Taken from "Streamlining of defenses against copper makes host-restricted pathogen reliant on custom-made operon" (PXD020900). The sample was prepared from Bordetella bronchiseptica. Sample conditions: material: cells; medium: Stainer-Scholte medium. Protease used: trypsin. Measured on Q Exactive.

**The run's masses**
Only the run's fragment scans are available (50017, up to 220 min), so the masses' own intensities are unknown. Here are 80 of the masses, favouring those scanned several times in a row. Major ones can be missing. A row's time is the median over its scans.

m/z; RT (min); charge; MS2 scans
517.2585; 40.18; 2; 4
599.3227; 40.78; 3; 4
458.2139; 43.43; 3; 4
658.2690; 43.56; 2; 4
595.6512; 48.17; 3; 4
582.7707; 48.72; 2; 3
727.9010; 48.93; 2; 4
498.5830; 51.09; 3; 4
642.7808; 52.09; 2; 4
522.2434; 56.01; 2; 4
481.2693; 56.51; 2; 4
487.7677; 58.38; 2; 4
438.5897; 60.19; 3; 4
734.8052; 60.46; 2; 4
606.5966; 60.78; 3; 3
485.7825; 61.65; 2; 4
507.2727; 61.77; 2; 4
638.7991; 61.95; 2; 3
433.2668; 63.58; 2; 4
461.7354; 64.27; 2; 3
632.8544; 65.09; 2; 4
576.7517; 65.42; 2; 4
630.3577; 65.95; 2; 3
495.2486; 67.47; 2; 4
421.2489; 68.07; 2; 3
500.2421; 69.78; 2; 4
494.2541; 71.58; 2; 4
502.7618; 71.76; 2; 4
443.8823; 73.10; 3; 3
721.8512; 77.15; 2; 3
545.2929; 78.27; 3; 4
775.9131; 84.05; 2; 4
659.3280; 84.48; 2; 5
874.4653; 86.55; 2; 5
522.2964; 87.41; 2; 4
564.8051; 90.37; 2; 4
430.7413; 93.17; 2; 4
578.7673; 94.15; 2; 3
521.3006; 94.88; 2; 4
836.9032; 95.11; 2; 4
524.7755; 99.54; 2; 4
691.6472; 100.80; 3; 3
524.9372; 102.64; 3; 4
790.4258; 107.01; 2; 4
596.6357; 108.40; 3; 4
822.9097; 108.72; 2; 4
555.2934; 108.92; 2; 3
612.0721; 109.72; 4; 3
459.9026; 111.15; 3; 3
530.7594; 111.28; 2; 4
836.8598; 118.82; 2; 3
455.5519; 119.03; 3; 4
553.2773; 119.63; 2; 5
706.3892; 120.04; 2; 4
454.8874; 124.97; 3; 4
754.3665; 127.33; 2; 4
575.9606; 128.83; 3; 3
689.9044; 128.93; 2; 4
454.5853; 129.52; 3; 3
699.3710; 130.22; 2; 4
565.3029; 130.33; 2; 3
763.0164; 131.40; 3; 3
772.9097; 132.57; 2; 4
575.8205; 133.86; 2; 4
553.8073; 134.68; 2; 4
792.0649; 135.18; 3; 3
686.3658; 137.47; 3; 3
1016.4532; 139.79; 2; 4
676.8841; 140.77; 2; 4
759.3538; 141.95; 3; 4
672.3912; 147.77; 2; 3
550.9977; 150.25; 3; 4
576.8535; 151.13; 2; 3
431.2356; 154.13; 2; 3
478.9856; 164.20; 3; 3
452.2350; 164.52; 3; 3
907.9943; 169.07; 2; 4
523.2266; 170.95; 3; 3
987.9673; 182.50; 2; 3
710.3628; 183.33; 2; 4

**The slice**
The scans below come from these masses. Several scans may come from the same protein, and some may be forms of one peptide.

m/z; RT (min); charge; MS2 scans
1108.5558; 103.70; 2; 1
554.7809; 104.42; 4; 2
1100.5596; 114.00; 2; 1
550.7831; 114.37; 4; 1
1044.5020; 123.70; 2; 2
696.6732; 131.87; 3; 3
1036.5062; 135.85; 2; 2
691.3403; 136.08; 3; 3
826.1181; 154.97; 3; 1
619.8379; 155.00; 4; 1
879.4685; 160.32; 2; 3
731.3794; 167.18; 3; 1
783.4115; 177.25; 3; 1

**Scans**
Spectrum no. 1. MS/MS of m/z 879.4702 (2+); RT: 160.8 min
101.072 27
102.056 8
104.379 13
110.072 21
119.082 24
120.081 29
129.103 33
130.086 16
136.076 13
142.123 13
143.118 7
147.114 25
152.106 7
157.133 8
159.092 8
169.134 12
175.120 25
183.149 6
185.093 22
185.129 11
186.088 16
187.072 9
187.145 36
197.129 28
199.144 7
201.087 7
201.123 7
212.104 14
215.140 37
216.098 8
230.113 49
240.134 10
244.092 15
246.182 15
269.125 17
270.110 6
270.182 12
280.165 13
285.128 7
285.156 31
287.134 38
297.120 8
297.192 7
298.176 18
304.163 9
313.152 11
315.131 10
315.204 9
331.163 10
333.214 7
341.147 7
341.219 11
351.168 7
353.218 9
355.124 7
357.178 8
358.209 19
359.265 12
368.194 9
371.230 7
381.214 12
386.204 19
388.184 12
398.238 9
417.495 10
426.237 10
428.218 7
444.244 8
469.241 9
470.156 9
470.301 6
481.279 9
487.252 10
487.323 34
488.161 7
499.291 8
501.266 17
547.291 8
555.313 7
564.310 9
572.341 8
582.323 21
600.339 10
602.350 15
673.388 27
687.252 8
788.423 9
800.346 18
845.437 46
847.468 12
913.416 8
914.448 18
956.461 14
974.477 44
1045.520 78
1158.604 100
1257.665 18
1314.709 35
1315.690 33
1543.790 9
Best candidate: LTTQGVLAEGDADQLVK
Est. probability: 99%
Identified fragments:
ion	m/z
y11	1158.60
y10	1045.52
int. TQ	230.11
y8	845.44
y9	974.48
int. TQG	287.13
b2	215.14
a2	187.15
y13	1314.71
y4	487.32
y1-18	129.10
int. QGV	285.16
b2-18	197.13
y6	673.39
imm(Q)	101.07
y1	147.11
b6-18	582.32
int. TQGV	386.20
b3-18	298.18
y12	1257.67
b5	501.27
int. TQG-18	269.13
y1-17	130.09
int. QG	186.09
y2	246.18
y5	602.35
int. DQ	244.09
y9-18	956.46
int. TQ-18	212.10
int. TTQG	388.18
y3	359.27
int. GVL	270.18
int. TTQ-18	313.15
int. QLV	341.22
int. LA	185.13
int. TTQ	331.16
int. ADQ	315.13
b6	600.34
b4-18	426.24
y7	788.42
int. EG	187.07
y15	1543.79
int. QGVL	398.24
int. LA-28	157.13
imm(E)	102.06
a6	572.34
int. DQ-28	216.10
int. DQL	357.18
b4	444.24
int. ADQL	428.22
int. AE	201.09
y4-17	470.30

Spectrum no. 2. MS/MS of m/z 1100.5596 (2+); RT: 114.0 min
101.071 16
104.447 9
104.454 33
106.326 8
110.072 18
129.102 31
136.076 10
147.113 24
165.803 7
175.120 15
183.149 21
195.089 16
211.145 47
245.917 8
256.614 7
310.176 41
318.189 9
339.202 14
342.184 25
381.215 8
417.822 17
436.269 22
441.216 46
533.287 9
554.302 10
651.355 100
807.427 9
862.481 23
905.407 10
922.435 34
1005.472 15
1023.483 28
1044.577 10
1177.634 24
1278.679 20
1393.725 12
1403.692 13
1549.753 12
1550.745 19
Best candidate: KLGHNEQDTPSLTQPLMYK
Est. probability: 99%
Identified fragments:
ion	m/z
y5	651.36
int. PL	211.15
y3	441.22
y2	310.18
b8	922.44
y1-18	129.10
b9	1023.48
int. PLM	342.18
y10	1177.63
y1	147.11
b4	436.27
int. PL-28	183.15
y11	1278.68
b14 iso1	1550.75
imm(H)	110.07
int. GH	195.09
imm(Q)	101.07
b9-18	1005.47
int. QPL	339.20
b13-18	1403.69
y12	1393.73
b14	1549.75
b8-17	905.41
y4	554.30
imm(Y)	136.08
b5-17	533.29

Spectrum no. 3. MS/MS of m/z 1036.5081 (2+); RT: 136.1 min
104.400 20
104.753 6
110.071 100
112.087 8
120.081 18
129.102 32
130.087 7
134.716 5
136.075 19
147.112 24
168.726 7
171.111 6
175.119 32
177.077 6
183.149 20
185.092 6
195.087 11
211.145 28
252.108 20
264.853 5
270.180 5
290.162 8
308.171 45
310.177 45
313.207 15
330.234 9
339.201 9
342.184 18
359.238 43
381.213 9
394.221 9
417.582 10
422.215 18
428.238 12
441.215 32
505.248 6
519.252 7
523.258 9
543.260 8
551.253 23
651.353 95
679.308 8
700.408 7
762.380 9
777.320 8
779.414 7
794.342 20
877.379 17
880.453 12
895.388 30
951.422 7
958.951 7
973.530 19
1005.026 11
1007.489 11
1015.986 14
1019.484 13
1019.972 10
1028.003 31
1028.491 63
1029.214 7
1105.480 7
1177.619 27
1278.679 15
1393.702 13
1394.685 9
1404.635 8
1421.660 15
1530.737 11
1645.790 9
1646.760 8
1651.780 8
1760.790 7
Compared with scan 2, the neutral mass is about 128.10 Da lighter. Shared peaks include that scan's y1, y2, y3, y5, y10, y11 and y12. Moved by the same mass: scan 2's b4 to 308.17 (b3 here), b8 to 794.34 (b7 here), b9 to 895.39 (b8 here), b14 to 1421.66 (b13 here).
Best candidate: LGHNEQDTPSLTQPLMYK
Est. probability: 99%
Identified fragments:
ion	m/z
imm(H)	110.07
y5	651.35
b3	308.17
y2	310.18
y1-18	129.10
y3	441.22
p-17^2	1028.00
b8	895.39
int. PL	211.15
y10	1177.62
y1	147.11
b5	551.25
int. HN	252.11
int. PL-28	183.15
b7	794.34
imm(Y)	136.08
b4	422.22
int. PLM	342.18
b8-18	877.38
y11	1278.68
b13	1421.66
y12	1393.70
y7	880.45
int. GH	195.09
int. QPL	339.20
a4	394.22
a5	523.26
y6-17	762.38
b6	679.31
b13-17	1404.64
b3-18	290.16
b7-17	777.32
y1-17	130.09
y6	779.41
b2	171.11
int. PS	185.09
int. PLMY	505.25

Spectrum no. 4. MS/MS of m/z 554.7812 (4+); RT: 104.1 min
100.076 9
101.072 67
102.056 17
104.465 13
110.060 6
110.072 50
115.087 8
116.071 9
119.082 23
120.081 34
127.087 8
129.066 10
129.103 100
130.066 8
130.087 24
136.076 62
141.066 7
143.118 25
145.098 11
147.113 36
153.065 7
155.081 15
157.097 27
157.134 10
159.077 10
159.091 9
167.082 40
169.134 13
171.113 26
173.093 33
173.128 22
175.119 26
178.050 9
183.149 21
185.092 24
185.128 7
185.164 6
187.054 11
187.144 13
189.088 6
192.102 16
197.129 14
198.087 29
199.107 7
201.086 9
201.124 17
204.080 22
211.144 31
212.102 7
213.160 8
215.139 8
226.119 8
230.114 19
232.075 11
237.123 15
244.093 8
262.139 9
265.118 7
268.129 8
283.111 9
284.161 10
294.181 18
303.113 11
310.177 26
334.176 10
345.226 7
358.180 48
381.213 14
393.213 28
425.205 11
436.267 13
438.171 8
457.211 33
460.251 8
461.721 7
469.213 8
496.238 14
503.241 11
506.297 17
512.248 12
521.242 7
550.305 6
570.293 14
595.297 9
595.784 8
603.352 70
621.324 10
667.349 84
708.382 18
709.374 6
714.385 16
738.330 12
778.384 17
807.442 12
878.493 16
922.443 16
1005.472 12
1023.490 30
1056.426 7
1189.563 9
Against scan 2, this peptide measures about 15.99 Da heavier. Recurring here: that scan's b4, b8, b9, y1 and y2. Moved by the same mass: that scan's y3 to 457.21, y4 to 570.29, y5 to 667.35.
Best candidate: KLGHNEQDTPSLTQPLM[Oxidation]YK
Est. probability: 99%
Identified fragments:
ion	m/z
y1-18	129.10
y5	667.35
y5-64	603.35
imm(Q)	101.07
imm(Y)	136.08
imm(H)	110.07
int. PLM[Oxidation]	358.18
y1	147.11
y3	457.21
b9	1023.49
y3-64	393.21
y2	310.18
y1-17	130.09
imm(E)	102.06
y6-17	778.38
y4-64	506.30
b8	922.44
y4	570.29
b4	436.27
b9-18	1005.47
b9^2	512.25
b9-18^2	503.24
y5^2	334.18
b11-18	1189.56
b11-17^2	595.78
int. GHNE	438.17
b8^2	461.72
int. PLM[Oxidation]Y	521.24
b5	550.31

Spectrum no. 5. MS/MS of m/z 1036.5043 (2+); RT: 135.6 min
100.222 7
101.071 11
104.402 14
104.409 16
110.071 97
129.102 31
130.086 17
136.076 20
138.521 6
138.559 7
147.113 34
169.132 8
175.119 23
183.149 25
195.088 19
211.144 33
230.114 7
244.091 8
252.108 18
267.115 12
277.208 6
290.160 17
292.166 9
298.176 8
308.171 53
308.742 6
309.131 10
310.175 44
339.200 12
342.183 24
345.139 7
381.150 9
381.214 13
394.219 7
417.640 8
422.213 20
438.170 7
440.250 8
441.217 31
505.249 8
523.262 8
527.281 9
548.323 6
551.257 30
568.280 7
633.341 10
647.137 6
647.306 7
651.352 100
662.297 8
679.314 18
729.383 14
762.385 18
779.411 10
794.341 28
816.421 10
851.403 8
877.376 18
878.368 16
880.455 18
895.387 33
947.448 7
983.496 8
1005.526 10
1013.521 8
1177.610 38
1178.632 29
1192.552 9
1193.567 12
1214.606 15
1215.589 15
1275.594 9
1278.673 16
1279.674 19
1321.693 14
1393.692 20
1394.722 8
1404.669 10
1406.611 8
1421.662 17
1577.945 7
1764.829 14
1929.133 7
Same precursor as scan 3. Recurring here: that scan's y1, y2, y3, y5, y6, y7, y11 and y12.
Best candidate: LGHNEQDTPSLTQPLMYK
Est. probability: 99%
Identified fragments:
ion	m/z
y5	651.35
imm(H)	110.07
b3	308.17
y2	310.18
y1	147.11
int. PL	211.14
b8	895.39
y3	441.22
y1-18	129.10
b5	551.26
b7	794.34
int. PL-28	183.15
int. PLM	342.18
imm(Y)	136.08
y12	1393.69
b4	422.21
int. GH	195.09
y11 iso1	1279.67
y7	880.46
b6	679.31
int. HN	252.11
y6-17	762.39
b8-18	877.38
b13	1421.66
y1-17	130.09
b3-18	290.16
b8-17	878.37
y11	1278.67
y15	1764.83
int. QPL	339.20
imm(Q)	101.07
y6	779.41
int. GHN	309.13
int. PSLTQ	527.28
y2-18	292.17
b11	1192.55
int. HNE	381.15
b12-18	1275.59
int. LTQP	440.25
a5	523.26
int. PLMY	505.25
int. NE	244.09
int. PSL	298.18
b12^2	647.31
a4	394.22
int. TQ	230.11
int. QDT	345.14
int. GHNE	438.17

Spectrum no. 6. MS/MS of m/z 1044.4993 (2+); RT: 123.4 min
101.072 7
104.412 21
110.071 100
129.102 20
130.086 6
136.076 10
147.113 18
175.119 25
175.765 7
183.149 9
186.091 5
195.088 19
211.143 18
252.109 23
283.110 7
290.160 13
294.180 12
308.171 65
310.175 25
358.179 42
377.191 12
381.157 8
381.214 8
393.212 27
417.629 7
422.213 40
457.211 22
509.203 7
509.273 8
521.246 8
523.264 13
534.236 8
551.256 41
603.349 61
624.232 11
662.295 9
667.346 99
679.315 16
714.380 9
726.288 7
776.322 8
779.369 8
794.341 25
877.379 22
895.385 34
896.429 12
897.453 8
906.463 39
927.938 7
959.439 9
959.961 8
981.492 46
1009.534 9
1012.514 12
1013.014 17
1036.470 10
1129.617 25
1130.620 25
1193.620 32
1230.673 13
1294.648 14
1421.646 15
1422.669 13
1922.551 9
Against scan 3, the neutral mass is about 15.98 Da heavier. The peaks in common include that scan's b4, b5, b6, b7, b8, b13, y1 and y2. Moved by the same mass: scan 3's y5 to 667.35, y10 to 1193.62.
Best candidate: LGHNEQDTPSLTQPLM[Oxidation]YK
Est. probability: 90%
Identified fragments:
ion	m/z
imm(H)	110.07
y5	667.35
b3	308.17
y5-64	603.35
int. PLM[Oxidation]	358.18
b5	551.26
b4	422.21
b8	895.39
y10	1193.62
y3-64	393.21
y10-64	1129.62
y10-64 iso1	1130.62
y2	310.18
b7	794.34
int. HN	252.11
b8-18	877.38
y3	457.21
y1-18	129.10
int. GH	195.09
y1	147.11
int. PL	211.14
b6	679.32
b13	1421.65
b3-18	290.16
a5	523.26
y11-64	1230.67
imm(Y)	136.08
int. PL-28	183.15
b6-17	662.30
y8	1009.53
b7-18	776.32
imm(Q)	101.07
y1-17	130.09

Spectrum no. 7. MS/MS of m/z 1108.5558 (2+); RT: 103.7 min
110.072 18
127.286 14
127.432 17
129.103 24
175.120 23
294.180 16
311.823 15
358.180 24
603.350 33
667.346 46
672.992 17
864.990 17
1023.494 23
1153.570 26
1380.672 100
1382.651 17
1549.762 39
Relative to scan 2, this peptide measures about 15.99 Da heavier. Shared peaks include scan 2's b9 and b14. Shifted by that mass: scan 2's y5 to 667.35.
Best candidate: KLGHNEQDTPSLTQPLM[Oxidation]YK
Est. probability: 60%
Also possible: none of these, probability 40%
Identified fragments:
ion	m/z
y5	667.35
b14	1549.76
y5-64	603.35
y1-18	129.10
int. PLM[Oxidation]	358.18
b9	1023.49
imm(H)	110.07

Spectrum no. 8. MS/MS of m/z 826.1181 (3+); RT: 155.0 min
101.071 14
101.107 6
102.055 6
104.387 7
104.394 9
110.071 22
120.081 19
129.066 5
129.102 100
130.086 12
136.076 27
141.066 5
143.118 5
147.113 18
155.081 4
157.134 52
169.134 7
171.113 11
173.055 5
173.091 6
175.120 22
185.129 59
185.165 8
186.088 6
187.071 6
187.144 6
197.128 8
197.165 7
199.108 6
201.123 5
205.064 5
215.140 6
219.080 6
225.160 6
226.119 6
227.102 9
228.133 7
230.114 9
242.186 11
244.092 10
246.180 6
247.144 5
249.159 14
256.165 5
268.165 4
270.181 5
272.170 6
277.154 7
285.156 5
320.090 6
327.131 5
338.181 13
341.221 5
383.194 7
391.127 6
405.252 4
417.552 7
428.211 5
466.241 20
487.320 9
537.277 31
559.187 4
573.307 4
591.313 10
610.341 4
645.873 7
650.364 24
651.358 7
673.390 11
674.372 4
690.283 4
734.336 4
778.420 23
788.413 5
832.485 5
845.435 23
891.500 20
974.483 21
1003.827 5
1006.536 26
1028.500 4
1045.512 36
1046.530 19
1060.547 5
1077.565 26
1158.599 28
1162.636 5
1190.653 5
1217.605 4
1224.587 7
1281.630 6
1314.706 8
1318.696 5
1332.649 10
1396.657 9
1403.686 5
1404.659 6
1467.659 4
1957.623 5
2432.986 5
Relative to scan 1, this peptide measures about 718.41 Da heavier. Recurring here: that scan's y4, y6, y7, y8, y9, y10, y11 and y13. Shifted by that mass: scan 1's b4 to 1162.64 (b10 here).
Best candidate: KLYADKLTTQGVLAEGDADQLVK
Est. probability: 99%
Identified fragments:
ion	m/z
y1-18	129.10
y10	1045.51
y11	1158.60
imm(Y)	136.08
y8	845.44
y9	974.48
y1	147.11
imm(Q)	101.07
y1-17	130.09
b2	242.19
y6	673.39
b5	591.31
int. GDA	244.09
y4	487.32
y13	1314.71
b12-17^2	651.36
a1	101.11
y2	246.18
imm(E)	102.06
b2-17	225.16
y7	788.41
b10	1162.64
int. QGV	285.16
int. GVL	270.18
b7	832.49
int. ADQL	428.21
b11^2	610.34
b5-18	573.31
b3	405.25
y10-17	1028.50

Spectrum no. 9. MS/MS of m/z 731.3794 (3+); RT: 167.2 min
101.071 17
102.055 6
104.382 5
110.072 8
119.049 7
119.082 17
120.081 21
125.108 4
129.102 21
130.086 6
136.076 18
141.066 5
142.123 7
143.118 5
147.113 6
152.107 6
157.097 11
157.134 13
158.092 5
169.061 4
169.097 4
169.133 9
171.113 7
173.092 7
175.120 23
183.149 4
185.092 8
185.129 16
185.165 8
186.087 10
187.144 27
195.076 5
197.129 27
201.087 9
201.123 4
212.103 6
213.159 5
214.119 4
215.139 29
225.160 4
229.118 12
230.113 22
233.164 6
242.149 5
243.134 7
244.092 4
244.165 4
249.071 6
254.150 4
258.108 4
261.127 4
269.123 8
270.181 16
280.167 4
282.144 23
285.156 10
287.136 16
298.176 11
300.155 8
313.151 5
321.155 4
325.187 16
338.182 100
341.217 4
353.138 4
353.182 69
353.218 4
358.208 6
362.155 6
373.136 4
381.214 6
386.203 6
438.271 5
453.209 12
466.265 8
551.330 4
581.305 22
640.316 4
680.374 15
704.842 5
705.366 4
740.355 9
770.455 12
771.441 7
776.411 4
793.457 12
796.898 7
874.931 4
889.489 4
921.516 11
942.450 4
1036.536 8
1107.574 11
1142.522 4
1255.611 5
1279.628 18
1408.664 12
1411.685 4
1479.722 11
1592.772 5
Against scan 1, this peptide measures about 434.19 Da heavier. The peaks in common include that scan's b2. Moved by the same mass: scan 1's y1 to 581.31 (y4 here), y2 to 680.37 (y5 here), y3 to 793.46 (y6 here), y4 to 921.52 (y7 here), y5 to 1036.54 (y8 here).
Best candidate: LTTQGVLAEGDADQLVKDYR
Est. probability: 99%
Identified fragments:
ion	m/z
y2	338.18
b2	215.14
a2	187.14
b2-18	197.13
y1	175.12
y4	581.31
imm(Y)	136.08
y11	1279.63
imm(Q)	101.07
int. TQG	287.14
int. GVL	270.18
y5	680.37
y6	793.46
y12	1408.66
y3	453.21
y13	1479.72
y7	921.52
y9	1107.57
b3-18	298.18
int. QGV	285.16
y13^2	740.36
y8	1036.54
int. TQG-18	269.12
y14^2	796.90
imm(E)	102.06
int. TQGV	386.20
y12^2	704.84
y14	1592.77
y1-17	158.09
int. QLV	341.22
int. GDA	244.09
y2-17	321.16
y11^2	640.32
int. AEGD	373.14
y16^2	874.93
int. AEG	258.11

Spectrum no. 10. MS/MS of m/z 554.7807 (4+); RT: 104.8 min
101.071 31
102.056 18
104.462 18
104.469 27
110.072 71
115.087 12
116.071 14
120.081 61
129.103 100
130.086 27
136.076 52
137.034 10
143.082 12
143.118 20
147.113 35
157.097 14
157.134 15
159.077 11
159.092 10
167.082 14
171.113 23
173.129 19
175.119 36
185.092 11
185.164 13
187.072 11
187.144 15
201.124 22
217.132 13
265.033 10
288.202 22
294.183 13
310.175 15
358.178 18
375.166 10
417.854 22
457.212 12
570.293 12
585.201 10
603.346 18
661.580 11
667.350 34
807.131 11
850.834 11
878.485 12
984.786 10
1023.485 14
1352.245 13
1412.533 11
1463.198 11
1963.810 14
The same precursor as scan 4. Recurring here: scan 4's b9, y1, y2, y3, y4 and y5.
Best candidate: KLGHNEQDTPSLTQPLM[Oxidation]YK
Est. probability: 90%
Identified fragments:
ion	m/z
y1-18	129.10
imm(H)	110.07
imm(Y)	136.08
y1	147.11
y5	667.35
imm(Q)	101.07
y1-17	130.09
imm(E)	102.06
y5-64	603.35
int. PLM[Oxidation]	358.18
y2	310.18
b9	1023.49
y3	457.21
y4	570.29

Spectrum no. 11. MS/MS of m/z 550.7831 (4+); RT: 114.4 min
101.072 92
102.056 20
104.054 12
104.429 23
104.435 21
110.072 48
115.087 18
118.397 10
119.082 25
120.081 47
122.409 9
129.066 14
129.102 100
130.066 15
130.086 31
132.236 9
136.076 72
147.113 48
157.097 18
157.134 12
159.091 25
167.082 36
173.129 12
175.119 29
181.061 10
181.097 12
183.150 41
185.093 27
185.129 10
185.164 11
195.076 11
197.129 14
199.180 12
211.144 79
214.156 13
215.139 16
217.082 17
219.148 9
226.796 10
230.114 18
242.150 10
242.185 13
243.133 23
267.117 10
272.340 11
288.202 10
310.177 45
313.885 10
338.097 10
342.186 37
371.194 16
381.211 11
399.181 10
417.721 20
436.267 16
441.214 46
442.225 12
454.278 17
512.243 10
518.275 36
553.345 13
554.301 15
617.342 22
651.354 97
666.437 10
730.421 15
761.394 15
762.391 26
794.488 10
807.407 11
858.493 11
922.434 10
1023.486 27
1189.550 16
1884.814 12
The same neutral mass as scan 2, at another charge and at about the same time. Recurring here: that scan's b4, b8, b9, y1, y2, y3, y4 and y5.
Best candidate: KLGHNEQDTPSLTQPLMYK
Est. probability: 99%
Identified fragments:
ion	m/z
y1-18	129.10
y5	651.35
imm(Q)	101.07
imm(Y)	136.08
imm(H)	110.07
y1	147.11
y3	441.21
y2	310.18
int. PLM	342.19
y1-17	130.09
b9	1023.49
y6-17	762.39
imm(E)	102.06
b11-18	1189.55
b4	436.27
y13^2	761.39
y4	554.30
b2	242.19
imm(M)	104.05
b7	807.41
b8	922.43
b9^2	512.24

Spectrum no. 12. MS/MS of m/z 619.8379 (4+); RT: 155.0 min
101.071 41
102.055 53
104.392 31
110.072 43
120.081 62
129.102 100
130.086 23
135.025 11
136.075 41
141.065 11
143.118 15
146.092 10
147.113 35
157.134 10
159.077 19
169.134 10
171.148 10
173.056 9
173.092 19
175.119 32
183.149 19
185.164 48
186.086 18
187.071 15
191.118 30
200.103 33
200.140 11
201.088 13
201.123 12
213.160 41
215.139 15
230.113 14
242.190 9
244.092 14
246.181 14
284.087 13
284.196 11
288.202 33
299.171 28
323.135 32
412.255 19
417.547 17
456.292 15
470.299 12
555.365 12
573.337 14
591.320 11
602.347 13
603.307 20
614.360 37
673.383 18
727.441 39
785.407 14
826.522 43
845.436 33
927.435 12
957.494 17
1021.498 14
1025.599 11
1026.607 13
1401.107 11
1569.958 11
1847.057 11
The same neutral mass as scan 8, at another charge and at about the same time. The peaks in common include that scan's b2, b5, y1, y2, y6 and y8.
Best candidate: KLYADKLTTQGVLAEGDADQLVK
Est. probability: 90%
Identified fragments:
ion	m/z
y1-18	129.10
imm(E)	102.06
imm(Y)	136.08
imm(Q)	101.07
y1	147.11
y8	845.44
y1-17	130.09
y6	673.38
y2	246.18
y5	602.35
y4-17	470.30
b5	591.32
b2	242.19
Probable co-eluting peptide: IVAQVLGTPALR (2+, m/z 619.39): y1 175.12, b2 213.16, b3 284.20, y2 288.20, b4 412.26, y4 456.29, y6 614.36, y7 727.44

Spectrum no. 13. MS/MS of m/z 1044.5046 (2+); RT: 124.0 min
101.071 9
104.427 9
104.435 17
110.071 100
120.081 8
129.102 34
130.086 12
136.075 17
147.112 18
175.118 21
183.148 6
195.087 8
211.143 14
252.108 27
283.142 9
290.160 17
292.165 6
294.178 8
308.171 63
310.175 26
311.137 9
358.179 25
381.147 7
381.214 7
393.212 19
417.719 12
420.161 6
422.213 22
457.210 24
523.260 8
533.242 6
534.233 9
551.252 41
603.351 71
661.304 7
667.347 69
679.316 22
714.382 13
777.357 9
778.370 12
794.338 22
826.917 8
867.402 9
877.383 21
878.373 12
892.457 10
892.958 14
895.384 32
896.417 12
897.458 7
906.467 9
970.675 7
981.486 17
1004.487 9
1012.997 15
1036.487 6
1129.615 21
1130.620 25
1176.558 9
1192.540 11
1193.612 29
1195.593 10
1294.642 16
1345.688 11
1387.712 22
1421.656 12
The same precursor as scan 6. Shared peaks include that scan's b7, b8, b13, y1, y2, y3, y5 and y10.
Best candidate: LGHNEQDTPSLTQPLM[Oxidation]YK
Est. probability: 99%
Identified fragments:
ion	m/z
imm(H)	110.07
y5-64	603.35
y5	667.35
b3	308.17
b5	551.25
y1-18	129.10
b8	895.38
y10	1193.61
int. HN	252.11
y2	310.18
y10-64 iso1	1130.62
int. PLM[Oxidation]	358.18
y3	457.21
b7	794.34
b4	422.21
b6	679.32
y10-64	1129.62
b8-18	877.38
y3-64	393.21
y1	147.11
b3-18	290.16
imm(Y)	136.08
int. PL	211.14
b13	1421.66
y1-17	130.09
b8-17	878.37
y6-17	778.37
b11	1192.54
y12-64	1345.69
b5-17	534.23
imm(Q)	101.07
int. GH	195.09
a5	523.26
b6-18	661.30
int. HNE	381.15
b5-18	533.24
int. PL-28	183.15
y2-18	292.17

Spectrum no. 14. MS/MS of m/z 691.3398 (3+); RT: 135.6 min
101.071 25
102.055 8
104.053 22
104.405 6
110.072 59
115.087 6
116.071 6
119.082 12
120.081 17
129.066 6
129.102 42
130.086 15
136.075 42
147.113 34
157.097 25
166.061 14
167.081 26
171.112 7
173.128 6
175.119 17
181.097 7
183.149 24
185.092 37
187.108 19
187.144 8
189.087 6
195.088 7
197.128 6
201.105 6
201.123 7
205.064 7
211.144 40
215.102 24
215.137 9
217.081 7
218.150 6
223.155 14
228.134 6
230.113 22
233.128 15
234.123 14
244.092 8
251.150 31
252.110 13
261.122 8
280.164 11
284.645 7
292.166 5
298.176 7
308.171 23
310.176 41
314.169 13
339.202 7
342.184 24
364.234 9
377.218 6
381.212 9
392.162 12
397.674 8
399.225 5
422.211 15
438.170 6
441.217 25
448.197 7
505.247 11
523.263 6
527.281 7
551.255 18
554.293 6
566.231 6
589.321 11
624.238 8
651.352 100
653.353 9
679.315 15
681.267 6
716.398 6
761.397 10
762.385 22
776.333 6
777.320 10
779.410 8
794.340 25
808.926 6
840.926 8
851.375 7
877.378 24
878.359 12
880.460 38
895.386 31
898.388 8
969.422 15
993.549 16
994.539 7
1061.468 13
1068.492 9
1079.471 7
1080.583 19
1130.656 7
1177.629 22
Same neutral mass as scan 5, at another charge and at about the same time. The peaks in common include scan 5's b7, b8, y1, y2, y3, y5, y6 and y7.
Best candidate: LGHNEQDTPSLTQPLMYK
Est. probability: 99%
Identified fragments:
ion	m/z
y5	651.35
imm(H)	110.07
y1-18	129.10
imm(Y)	136.08
y2	310.18
int. PL	211.14
y7	880.46
int. PS	185.09
y1	147.11
b8	895.39
int. PS-18	167.08
b7	794.34
imm(Q)	101.07
y3	441.22
int. PS-28	157.10
int. PLM	342.18
int. PL-28	183.15
b8-18	877.38
b3	308.17
y10	1177.63
y6-17	762.39
int. TQ	230.11
imm(M)	104.05
y9	1080.58
b5	551.26
y8	993.55
y1-17	130.09
b4	422.21
b6	679.32
int. HN	252.11
b10-18	1061.47
b8-17	878.36
int. PSL-18	280.16
int. PLMY	505.25
y10^2	589.32
b7-17	777.32
int. LT	215.14
int. NE	244.09
y6	779.41
imm(E)	102.06
int. LT-28	187.14
b7^2	397.67
int. DT	217.08
int. PSLTQ	527.28
b10	1079.47
b8^2	448.20
b2	171.11
int. QPL	339.20
int. PSL	298.18
int. GH	195.09
int. SL	201.12
int. GHNE	438.17
int. DT-28	189.09
a5	523.26
int. SL-28	173.13
int. LT-18	197.13
y4	554.29
b7-18	776.33
int. TPSL	399.23
y2-18	292.17

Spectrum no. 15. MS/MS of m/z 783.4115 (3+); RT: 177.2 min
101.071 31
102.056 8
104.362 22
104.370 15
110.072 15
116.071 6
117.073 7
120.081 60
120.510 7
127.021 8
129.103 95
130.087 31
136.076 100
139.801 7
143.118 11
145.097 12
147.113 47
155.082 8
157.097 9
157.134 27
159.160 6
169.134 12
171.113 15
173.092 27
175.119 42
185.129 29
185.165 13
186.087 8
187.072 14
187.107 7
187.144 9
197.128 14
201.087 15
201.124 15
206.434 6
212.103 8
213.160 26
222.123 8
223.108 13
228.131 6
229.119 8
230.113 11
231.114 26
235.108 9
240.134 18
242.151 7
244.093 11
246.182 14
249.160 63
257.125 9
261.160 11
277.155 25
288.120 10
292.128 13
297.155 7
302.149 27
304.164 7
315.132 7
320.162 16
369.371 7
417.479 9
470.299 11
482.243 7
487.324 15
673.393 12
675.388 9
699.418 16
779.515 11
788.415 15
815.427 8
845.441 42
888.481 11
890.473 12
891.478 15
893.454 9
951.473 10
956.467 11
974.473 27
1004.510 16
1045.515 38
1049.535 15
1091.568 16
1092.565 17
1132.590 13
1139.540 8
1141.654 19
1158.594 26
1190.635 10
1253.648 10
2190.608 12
Compared with scan 12, the neutral mass is about 128.11 Da lighter. Shared peaks include scan 12's y1, y2, y6 and y8.
Best candidate: LYADKLTTQGVLAEGDADQLVK
Est. probability: 90%
Identified fragments:
ion	m/z
imm(Y)	136.08
y1-18	129.10
a2	249.16
y1	147.11
y8	845.44
y10	1045.52
y1-17	130.09
imm(Q)	101.07
y9	974.47
y11	1158.59
b2	277.16
b21-18^2	1092.57
b10	1091.57
y4	487.32
y7	788.42
y2	246.18
y6	673.39
b8-18	888.48
y4-17	470.30
y9-18	956.47
int. GDA	244.09
b11	1190.64
imm(E)	102.06
int. ADQ	315.13

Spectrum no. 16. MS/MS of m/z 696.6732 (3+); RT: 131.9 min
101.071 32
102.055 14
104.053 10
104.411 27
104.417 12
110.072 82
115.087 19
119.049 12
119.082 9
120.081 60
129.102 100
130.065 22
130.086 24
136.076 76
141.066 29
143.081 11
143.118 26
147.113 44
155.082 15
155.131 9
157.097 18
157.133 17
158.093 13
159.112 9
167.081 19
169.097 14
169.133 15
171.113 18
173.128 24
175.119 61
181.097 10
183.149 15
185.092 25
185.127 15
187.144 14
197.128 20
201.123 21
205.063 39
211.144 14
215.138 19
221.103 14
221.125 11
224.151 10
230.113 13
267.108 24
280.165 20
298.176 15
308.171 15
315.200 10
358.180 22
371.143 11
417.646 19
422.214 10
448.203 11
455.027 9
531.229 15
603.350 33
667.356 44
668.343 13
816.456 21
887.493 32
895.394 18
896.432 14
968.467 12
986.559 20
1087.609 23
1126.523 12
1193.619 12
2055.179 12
Same neutral mass as scan 13, at another charge, but 8 min later. Shared peaks include that scan's b3, b4, b8, y1, y5 and y10.
Best candidate: LGHNEQDTPSLTQPLM[Oxidation]YK
Est. probability: 90%
Identified fragments:
ion	m/z
y1-18	129.10
imm(H)	110.07
imm(Y)	136.08
y1	147.11
y5	667.36
y5-64	603.35
imm(Q)	101.07
a2	143.12
y1-17	130.09
int. PLM[Oxidation]	358.18
int. PSL-18	280.17
b2	171.11
b8	895.39
int. PSL	298.18
b3	308.17
b10-18^2	531.23
imm(E)	102.06
y10	1193.62
b8^2	448.20
b4	422.21
imm(M)	104.05

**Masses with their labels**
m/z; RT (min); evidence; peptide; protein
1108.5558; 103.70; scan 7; KLGHNEQDTPSLTQPLM[Oxidation]YK (uncertain); odhA, if the peptide is right
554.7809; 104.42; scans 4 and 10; KLGHNEQDTPSLTQPLM[Oxidation]YK; odhA
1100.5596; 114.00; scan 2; KLGHNEQDTPSLTQPLMYK; odhA
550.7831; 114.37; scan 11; KLGHNEQDTPSLTQPLMYK; odhA
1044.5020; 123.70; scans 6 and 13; LGHNEQDTPSLTQPLM[Oxidation]YK; odhA
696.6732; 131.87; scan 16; LGHNEQDTPSLTQPLM[Oxidation]YK; odhA
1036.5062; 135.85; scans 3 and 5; LGHNEQDTPSLTQPLMYK; odhA
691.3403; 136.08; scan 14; LGHNEQDTPSLTQPLMYK; odhA
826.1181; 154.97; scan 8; KLYADKLTTQGVLAEGDADQLVK; odhA
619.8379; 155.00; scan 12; KLYADKLTTQGVLAEGDADQLVK; odhA
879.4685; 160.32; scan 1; LTTQGVLAEGDADQLVK; odhA
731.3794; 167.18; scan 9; LTTQGVLAEGDADQLVKDYR; odhA
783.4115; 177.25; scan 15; LYADKLTTQGVLAEGDADQLVK; odhA

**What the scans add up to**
- Scans 1, 2, 3, 4, 5, 6, 8, 9, 10, 11, 12, 13, 14, 15 and 16: 6 peptides of 2-oxoglutarate dehydrogenase E1 component (odhA, A0A0H3LU49). These scans cover residues 465-483 and 493-518 of its 956 residues. Scan 7 may belong here too.